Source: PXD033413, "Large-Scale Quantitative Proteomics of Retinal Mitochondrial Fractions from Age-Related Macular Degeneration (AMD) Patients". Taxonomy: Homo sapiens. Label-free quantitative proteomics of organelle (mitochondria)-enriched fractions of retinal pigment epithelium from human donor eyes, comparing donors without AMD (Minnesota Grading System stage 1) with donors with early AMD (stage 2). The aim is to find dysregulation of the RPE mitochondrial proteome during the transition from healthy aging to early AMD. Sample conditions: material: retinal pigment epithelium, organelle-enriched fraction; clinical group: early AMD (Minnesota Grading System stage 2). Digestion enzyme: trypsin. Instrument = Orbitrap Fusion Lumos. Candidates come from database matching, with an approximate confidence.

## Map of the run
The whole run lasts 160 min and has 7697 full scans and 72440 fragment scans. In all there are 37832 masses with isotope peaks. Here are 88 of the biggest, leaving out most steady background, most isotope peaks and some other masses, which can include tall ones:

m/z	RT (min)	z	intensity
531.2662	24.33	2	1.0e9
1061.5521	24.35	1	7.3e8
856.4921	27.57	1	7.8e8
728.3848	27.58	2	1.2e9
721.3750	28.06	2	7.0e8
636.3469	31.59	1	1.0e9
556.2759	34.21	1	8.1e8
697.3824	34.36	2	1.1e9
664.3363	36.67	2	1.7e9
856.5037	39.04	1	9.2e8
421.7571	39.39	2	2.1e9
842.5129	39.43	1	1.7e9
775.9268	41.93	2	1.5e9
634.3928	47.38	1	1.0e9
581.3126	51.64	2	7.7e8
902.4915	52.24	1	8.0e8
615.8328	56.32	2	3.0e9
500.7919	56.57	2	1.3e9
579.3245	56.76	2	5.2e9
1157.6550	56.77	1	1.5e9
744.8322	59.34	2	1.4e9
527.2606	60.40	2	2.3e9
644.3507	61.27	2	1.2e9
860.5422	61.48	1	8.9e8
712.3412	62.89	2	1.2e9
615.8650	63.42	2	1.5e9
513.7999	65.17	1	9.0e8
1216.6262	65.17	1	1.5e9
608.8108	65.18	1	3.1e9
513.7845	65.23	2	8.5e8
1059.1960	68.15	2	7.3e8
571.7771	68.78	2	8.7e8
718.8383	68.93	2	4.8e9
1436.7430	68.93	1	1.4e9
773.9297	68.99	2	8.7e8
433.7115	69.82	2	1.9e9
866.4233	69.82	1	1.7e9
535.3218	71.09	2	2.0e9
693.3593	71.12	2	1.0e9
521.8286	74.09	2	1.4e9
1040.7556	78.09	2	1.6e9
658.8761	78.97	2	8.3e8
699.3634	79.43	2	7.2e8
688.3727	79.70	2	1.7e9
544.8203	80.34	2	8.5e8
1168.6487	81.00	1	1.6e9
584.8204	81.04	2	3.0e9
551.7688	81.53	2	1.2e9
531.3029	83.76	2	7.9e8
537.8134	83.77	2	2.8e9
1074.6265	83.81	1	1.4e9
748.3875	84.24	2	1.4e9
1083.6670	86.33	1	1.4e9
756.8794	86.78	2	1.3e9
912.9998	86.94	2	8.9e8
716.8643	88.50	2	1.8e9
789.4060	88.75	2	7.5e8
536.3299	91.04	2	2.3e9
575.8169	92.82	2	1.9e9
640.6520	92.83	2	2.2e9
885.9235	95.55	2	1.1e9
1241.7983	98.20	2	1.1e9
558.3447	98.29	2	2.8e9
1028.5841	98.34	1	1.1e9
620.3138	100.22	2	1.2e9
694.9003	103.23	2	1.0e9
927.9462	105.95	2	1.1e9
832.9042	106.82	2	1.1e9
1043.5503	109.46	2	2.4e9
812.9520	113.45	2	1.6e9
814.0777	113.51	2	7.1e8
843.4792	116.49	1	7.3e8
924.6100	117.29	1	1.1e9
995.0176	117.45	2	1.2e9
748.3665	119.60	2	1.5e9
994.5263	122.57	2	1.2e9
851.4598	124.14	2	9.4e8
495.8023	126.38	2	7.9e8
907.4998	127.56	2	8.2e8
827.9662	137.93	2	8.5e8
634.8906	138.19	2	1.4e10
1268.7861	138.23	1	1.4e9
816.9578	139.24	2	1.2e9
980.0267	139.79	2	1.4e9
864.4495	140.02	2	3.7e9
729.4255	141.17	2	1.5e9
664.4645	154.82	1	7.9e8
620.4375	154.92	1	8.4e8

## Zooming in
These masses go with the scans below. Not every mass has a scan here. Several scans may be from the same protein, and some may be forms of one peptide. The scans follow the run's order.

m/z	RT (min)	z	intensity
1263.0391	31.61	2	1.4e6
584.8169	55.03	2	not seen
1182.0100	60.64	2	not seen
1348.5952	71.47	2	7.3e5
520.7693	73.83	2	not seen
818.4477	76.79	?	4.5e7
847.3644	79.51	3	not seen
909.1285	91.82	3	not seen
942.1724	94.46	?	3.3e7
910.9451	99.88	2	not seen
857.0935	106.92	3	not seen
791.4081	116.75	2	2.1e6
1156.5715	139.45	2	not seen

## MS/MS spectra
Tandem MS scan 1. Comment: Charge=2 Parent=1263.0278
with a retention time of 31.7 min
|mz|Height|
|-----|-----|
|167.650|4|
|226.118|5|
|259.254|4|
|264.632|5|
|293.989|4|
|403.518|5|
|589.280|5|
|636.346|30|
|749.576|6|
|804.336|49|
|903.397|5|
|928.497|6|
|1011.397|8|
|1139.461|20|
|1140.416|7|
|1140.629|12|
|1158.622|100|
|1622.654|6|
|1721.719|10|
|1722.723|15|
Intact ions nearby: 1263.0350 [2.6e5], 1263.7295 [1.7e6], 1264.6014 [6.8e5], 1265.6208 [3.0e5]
Fragment annotation:
  804.336 y8
  903.397 y9 +V
  1011.397 b10
  1139.461 b12 +GA
  1622.654 b17
  1721.719 b18 +V
  226.118 internal GAP
  1722.723 b18 M+1
Candidates, best first:
* GAHGETEAEEGAPEGAEVPQGGEETS - 60%
Protein: Chloride intracellular channel protein 6 (CLIC6, Q96NY7), if the peptide is right

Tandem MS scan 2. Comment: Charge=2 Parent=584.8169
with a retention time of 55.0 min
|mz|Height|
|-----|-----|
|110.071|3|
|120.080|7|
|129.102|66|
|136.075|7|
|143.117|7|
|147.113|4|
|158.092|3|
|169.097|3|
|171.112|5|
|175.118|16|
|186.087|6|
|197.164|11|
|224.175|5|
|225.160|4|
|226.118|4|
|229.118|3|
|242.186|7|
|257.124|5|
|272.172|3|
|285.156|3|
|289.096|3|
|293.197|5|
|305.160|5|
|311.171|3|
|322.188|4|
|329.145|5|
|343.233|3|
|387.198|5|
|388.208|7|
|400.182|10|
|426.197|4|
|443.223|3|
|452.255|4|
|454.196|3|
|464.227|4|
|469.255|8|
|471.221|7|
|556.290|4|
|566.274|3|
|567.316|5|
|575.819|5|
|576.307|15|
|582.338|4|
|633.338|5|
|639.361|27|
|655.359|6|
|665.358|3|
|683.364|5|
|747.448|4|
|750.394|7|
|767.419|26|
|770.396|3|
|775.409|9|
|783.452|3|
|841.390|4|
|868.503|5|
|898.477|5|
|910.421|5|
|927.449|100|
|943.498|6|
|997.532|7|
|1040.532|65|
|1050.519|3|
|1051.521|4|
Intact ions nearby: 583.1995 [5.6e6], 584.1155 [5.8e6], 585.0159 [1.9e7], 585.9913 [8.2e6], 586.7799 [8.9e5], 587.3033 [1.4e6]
Fragment annotation:
  175.118 y1 +R
  322.188 y2 +F
  469.255 y3 +F
  582.338 y4 +L
  639.361 y5 +G
  767.419 y6 +Q
  927.449 y7 +C(cam)
  464.227 y7^2+
  1040.532 y8 +L
  242.186 b2 +KL
  158.092 y1-NH3
  305.160 y2-NH3
  750.394 y6-NH3
  910.421 y7-NH3
  224.175 b2-H2O
  225.160 b2-NH3
  257.124 b4-NH3^2+
  576.307 p-NH3^2+
  186.087 internal QG
  289.096 internal C(cam)Q
  120.080 imm F
Candidates, best first:
* KLC(cam)QGLFFR - 99%
Protein: Hypoxia up-regulated protein 1 (HYOU1, Q9Y4L1)
Looks chimeric with: AVVDKVFFSR, 2+, precursor 584.33. Ions: b2 171.112, y4 556.290, y5 655.359, y6 783.452, y7 898.477

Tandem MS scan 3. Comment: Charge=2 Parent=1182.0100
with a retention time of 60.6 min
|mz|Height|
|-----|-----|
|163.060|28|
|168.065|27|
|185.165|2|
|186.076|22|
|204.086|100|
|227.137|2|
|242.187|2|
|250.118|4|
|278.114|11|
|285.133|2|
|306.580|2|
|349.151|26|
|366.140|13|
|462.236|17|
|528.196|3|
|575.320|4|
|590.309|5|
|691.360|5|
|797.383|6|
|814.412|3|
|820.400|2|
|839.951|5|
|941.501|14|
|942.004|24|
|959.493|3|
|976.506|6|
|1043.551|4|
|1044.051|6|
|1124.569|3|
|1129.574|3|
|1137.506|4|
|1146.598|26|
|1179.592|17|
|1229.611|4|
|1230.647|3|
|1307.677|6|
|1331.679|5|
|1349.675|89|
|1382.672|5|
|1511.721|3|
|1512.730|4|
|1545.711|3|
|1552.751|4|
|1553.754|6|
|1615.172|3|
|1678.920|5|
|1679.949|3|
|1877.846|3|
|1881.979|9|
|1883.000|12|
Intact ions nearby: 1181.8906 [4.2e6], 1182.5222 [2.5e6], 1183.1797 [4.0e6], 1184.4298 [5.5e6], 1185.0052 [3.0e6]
Fragment annotation:
  590.309 y4
  691.360 y5 +T
  820.400 y6 +E
  814.412 b7
  797.383 b7-NH3
  185.165 a2
  168.065 HexNAc-2H2O oxonium
  186.076 HexNAc-H2O oxonium
  204.086 HexNAc oxonium
  366.140 HexHexNAc oxonium
  528.196 Hex2HexNAc oxonium
  1146.598 Y0
  1349.675 Y1
  1552.751 Y2
  1553.754 Y2 M+1
Candidates, best first:
* VIN(HexNAc2Hex5)ETWAWK - 90%
Protein: Hypoxia up-regulated protein 1 (HYOU1, Q9Y4L1)

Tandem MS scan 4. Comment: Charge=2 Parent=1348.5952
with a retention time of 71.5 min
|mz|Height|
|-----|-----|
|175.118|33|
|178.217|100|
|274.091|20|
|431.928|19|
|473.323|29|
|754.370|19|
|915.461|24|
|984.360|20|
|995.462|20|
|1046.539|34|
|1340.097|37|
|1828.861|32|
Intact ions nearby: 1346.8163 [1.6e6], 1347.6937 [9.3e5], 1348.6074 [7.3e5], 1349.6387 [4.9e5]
Fragment annotation:
  175.118 y1 +R
  473.323 y4 +VAK
  1046.539 y9
  1828.861 y16
  1340.097 p-NH3^2+
Candidates, best first:
* DEFTNTC(cam)PADQEIEHAYSDVAKR - 60%
Protein: Chloride intracellular channel protein 6 (CLIC6, Q96NY7), if the peptide is right

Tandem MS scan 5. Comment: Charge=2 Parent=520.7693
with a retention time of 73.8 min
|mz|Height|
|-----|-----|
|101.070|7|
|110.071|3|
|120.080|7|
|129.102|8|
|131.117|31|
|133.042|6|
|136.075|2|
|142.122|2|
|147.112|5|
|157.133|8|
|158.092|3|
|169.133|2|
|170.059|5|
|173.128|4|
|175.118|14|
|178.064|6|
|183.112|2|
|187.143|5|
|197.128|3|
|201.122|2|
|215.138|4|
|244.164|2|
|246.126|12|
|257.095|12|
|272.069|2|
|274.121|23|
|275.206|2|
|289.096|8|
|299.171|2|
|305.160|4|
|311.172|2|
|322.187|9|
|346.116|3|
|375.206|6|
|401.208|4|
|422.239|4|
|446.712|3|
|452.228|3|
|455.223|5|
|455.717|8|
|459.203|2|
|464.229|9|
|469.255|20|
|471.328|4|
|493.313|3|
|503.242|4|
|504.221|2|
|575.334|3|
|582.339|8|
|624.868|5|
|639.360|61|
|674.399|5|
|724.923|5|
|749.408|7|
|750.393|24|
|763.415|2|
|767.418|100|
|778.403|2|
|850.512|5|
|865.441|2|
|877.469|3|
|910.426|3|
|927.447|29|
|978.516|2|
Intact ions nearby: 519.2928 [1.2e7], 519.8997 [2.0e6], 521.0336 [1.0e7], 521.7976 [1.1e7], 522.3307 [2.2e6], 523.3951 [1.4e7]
Against scan 2, this peptide measures about 128.10 Da lighter. The peaks in common include scan 2's y1, y2, y3, y4, y5, y6, y7 and y7^2+.
Fragment annotation:
  175.118 y1 +R
  322.187 y2 +F
  469.255 y3 +F
  582.339 y4 +L
  639.360 y5 +G
  767.418 y6 +Q
  927.447 y7 +C(cam)
  464.229 y7^2+
  274.121 b2 +LC(cam)
  459.203 b4 +QG
  158.092 y1-NH3
  305.160 y2-NH3
  452.228 y3-NH3
  750.393 y6-NH3
  910.426 y7-NH3
  455.717 y7-NH3^2+
  246.126 a2
  289.096 internal C(cam)Q
  299.171 internal QGL
  346.116 internal C(cam)QG
  101.070 imm Q
  120.080 imm F
  133.042 imm C(cam)
Candidates, best first:
* LC(cam)QGLFFR - 99%
Protein: Hypoxia up-regulated protein 1 (HYOU1, Q9Y4L1)

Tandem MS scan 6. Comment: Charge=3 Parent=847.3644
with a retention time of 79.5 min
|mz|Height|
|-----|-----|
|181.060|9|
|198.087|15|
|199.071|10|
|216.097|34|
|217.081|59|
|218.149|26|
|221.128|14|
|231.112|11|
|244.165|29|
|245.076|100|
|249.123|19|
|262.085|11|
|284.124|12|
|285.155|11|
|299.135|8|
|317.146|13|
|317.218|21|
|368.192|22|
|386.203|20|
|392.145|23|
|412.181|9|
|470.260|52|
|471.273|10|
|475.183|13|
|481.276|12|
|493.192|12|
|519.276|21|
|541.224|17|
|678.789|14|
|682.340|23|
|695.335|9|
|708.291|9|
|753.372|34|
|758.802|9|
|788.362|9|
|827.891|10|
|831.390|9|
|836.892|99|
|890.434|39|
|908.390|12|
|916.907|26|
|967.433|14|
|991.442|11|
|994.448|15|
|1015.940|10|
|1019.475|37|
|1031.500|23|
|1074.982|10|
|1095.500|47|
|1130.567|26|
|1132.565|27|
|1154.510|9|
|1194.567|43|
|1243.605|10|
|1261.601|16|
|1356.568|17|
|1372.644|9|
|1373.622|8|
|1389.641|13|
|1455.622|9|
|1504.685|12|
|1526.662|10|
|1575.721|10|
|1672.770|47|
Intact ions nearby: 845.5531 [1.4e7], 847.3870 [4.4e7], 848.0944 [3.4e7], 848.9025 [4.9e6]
Fragment annotation:
  218.149 y2 +AK
  317.218 y3 +V
  519.276 y5 +SD
  682.340 y6 +Y
  753.372 y7 +A
  890.434 y8 +H
  1019.475 y9 +E
  1132.565 y10 +I
  1261.601 y11 +E
  695.335 y12^2+ +Q
  1504.685 y13 +D
  1575.721 y14 +A
  788.362 y14^2+
  1672.770 y15 +P
  836.892 y15^2+
  916.907 y16^2+ +C(cam)
  967.433 y17^2+ +T
  1074.982 y19^2+ +TN
  245.076 b2 +DE
  392.145 b3 +F
  493.192 b4 +T
  708.291 b6 +NT
  1243.605 y11-H2O
  1372.644 y12-NH3
  827.891 y15-H2O^2+
  908.390 y16-NH3^2+
  1015.940 y18-NH3^2+
  475.183 b4-H2O
  217.081 a2
  198.087 internal TN-H2O
  216.097 internal TN
  221.128 internal FT-CO
  231.112 internal FT-H2O
  249.123 internal FT
  262.085 internal TC(cam)
  284.124 internal PAD
  299.135 internal TNT-H2O
  317.146 internal TNT
  412.181 internal PADQ
  541.224 internal PADQE
Candidates, best first:
* DEFTNTC(cam)PADQEIEHAYSDVAK - 99%
Protein: Chloride intracellular channel protein 6 (CLIC6, Q96NY7)

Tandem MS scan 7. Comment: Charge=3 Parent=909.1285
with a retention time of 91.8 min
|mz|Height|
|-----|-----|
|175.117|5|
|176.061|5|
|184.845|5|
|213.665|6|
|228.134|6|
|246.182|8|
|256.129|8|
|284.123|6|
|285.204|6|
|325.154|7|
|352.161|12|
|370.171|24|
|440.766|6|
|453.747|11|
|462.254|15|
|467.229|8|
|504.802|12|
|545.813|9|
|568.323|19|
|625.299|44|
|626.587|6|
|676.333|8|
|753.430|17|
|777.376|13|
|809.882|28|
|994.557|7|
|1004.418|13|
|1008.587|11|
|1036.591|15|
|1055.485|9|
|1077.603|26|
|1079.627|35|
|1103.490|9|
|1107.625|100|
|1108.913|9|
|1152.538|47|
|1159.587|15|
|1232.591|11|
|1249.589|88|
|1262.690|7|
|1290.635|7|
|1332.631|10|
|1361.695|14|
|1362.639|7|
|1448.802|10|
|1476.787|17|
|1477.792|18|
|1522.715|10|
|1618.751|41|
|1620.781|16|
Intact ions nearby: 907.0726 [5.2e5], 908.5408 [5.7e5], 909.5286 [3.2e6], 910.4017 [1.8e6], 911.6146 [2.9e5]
Fragment annotation:
  246.182 y2 +VK
  676.333 y6
  777.376 y7 +T
  1055.485 y9 +FM
  1152.538 y10 +P
  1249.589 y11 +P
  625.299 y11^2+
  1618.751 y15
  809.882 y15^2+
  285.204 b2 +RK
  568.323 b5 +PAD
  462.254 b8^2+ +LQN
  1036.591 b9 +L
  1107.625 b10 +A
  1476.787 b14
  256.129 y5-H2O^2+
  453.747 b8-NH3^2+
  1008.587 a9
  1079.627 a10
  1448.802 a14
  228.134 internal NL
  284.123 internal PAD
  370.171 internal PGTN
  1477.792 b14 M+1
Candidates, best first:
* RKPADLQNLAPGTNPPFMTFD(-h2o)GEVK - 35%
Protein: Chloride intracellular channel protein 6 (CLIC6, Q96NY7), if the peptide is right

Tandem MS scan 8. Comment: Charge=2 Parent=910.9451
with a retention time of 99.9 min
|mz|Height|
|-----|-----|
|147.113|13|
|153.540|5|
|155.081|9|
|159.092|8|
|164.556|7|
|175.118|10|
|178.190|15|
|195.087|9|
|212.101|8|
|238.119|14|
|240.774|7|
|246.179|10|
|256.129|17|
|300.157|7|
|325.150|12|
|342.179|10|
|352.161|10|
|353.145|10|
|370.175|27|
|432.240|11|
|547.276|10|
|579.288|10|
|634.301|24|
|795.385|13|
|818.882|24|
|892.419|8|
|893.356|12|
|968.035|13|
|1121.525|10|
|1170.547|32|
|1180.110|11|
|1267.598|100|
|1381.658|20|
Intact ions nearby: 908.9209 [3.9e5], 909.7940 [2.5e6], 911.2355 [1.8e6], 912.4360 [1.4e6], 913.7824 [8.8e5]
Fragment annotation:
  147.113 y1 +K
  246.179 y2 +V
  432.240 y4 +GE
  547.276 y5 +D
  795.385 y7 +TF
  1170.547 y10 +PFM
  1267.598 y11 +P
  634.301 y11^2+
  1381.658 y12 +N
  818.882 y15^2+ +PGT
  155.081 internal PG
  212.101 internal NP
  238.119 internal PGT-H2O
  256.129 internal PGT
  342.179 internal PPF
Candidates, best first:
* LAPGTNPPFMTFDGEVK - 99%
Protein: Chloride intracellular channel protein 6 (CLIC6, Q96NY7)

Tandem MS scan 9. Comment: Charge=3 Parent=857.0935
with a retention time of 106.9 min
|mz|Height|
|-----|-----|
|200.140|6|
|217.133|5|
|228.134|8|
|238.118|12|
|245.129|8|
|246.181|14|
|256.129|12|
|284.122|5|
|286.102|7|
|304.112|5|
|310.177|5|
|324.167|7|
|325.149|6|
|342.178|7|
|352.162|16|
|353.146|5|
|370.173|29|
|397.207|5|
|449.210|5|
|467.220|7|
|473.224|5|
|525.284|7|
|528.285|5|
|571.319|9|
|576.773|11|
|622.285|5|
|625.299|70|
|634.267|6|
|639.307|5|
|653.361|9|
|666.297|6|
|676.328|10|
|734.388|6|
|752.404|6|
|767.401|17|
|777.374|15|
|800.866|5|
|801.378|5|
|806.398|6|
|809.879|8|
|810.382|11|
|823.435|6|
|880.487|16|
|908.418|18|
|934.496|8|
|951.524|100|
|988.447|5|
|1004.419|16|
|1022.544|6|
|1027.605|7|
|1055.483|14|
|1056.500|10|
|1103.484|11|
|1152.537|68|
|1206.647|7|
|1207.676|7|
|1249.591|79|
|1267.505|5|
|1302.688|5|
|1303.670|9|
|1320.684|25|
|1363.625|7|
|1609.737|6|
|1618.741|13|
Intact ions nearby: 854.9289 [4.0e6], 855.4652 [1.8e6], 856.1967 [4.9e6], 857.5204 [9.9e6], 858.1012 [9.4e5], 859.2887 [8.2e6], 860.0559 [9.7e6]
Fragment annotation:
  246.181 y2 +VK
  676.328 y6
  777.374 y7 +T
  908.418 y8 +M
  1055.483 y9 +F
  1152.537 y10 +P
  576.773 y10^2+
  1249.591 y11 +P
  625.299 y11^2+
  1363.625 y12 +N
  1618.741 y15 +PGT
  809.879 y15^2+
  653.361 b6
  767.401 b7 +N
  880.487 b8 +L
  951.524 b9 +A
  1206.647 b12 +PGT
  1320.684 b13 +N
  256.129 y5-H2O^2+
  934.496 b9-NH3
  1302.688 b13-H2O
  1303.670 b13-NH3
  200.140 internal NL-CO
  217.133 internal PF-CO
  228.134 internal NL
  245.129 internal PF
  284.122 internal PAD
  342.178 internal PPF
  370.173 internal PGTN
  397.207 internal PADL
  467.220 internal PGTNP
  473.224 internal PPFM
  639.307 internal PADLQN
  810.382 y15^2+ M+1
Candidates, best first:
* KPADLQNLAPGTNPPFMTFD(-h2o)GEVK - 65%
* KPADLQNLAPGTNPPFMTFDGE(-h2o)VK - 15%
Protein: Chloride intracellular channel protein 6 (CLIC6, Q96NY7), if the peptide is right

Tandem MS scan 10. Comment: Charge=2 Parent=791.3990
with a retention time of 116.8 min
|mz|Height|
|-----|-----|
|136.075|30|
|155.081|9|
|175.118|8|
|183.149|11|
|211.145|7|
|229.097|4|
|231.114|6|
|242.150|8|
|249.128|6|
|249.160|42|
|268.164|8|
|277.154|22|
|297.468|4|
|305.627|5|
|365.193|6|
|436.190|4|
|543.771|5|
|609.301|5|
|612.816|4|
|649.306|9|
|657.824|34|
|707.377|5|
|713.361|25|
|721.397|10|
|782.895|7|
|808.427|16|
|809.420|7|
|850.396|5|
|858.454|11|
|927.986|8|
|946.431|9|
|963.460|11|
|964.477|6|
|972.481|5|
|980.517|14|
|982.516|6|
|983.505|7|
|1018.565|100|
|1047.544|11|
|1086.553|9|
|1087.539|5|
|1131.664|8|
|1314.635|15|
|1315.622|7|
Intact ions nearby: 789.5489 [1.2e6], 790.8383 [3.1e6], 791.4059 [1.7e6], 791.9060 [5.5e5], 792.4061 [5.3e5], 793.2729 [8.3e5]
Fragment annotation:
  175.118 y1 +R
  721.397 y6
  858.454 y7 +H
  543.771 y9^2+ +NN
  609.301 y10^2+ +M
  1314.635 y11 +P
  657.824 y11^2+
  155.081 b2 +PG
  268.164 b3 +L
  649.306 y11-NH3^2+
  136.075 imm Y
Candidates, best first:
* PGLPMNNHGNYIVR - 99%
Protein: Electron transfer flavoprotein-ubiquinone oxidoreductase, mitochondrial (ETFDH, Q16134)

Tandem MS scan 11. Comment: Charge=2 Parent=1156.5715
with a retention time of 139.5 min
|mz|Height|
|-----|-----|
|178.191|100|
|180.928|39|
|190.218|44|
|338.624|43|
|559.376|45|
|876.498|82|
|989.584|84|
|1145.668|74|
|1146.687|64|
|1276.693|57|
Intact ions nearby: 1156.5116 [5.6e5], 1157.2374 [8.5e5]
Fragment annotation:
  876.498 y9
  989.584 y10 +I
  1145.668 y12 +GV
  1276.693 y13 +M
Candidates, best first:
* IVDDC(cam)GGAFTMGVIGGGVFQAIK - 60%
Protein: Mitochondrial import inner membrane translocase subunit Tim17-B (TIMM17B, O60830), if the peptide is right

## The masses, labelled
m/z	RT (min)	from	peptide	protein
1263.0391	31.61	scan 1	GAHGETEAEEGAPEGAEVPQGGEETS (uncertain)	CLIC6, if the peptide is right
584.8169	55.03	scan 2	KLC(cam)QGLFFR	HYOU1
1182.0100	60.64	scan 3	VIN(HexNAc2Hex5)ETWAWK	HYOU1
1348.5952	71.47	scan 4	DEFTNTC(cam)PADQEIEHAYSDVAKR (uncertain)	CLIC6, if the peptide is right
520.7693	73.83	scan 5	LC(cam)QGLFFR	HYOU1
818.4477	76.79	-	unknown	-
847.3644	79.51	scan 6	DEFTNTC(cam)PADQEIEHAYSDVAK	CLIC6
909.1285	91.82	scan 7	RKPADLQNLAPGTNPPFMTFD(-h2o)GEVK (only a guess)	CLIC6, if the peptide is right
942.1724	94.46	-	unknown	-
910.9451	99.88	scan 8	LAPGTNPPFMTFDGEVK	CLIC6
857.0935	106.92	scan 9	KPADLQNLAPGTNPPFMTFD(-h2o)GEVK (uncertain)	CLIC6, if the peptide is right
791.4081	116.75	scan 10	PGLPMNNHGNYIVR	ETFDH
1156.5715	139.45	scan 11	IVDDC(cam)GGAFTMGVIGGGVFQAIK (uncertain)	TIMM17B, if the peptide is right

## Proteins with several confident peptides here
- Scans 2, 3 and 5: 3 peptides of Hypoxia up-regulated protein 1 (HYOU1, Q9Y4L1). These scans cover residues 803-811 and 860-868 of its 999 residues.
- Scans 6 and 8: 2 peptides of Chloride intracellular channel protein 6 (CLIC6, Q96NY7). These scans cover residues 521-537 and 680-701 of its 704 residues. Scans 1, 4, 7 and 9 may belong here too.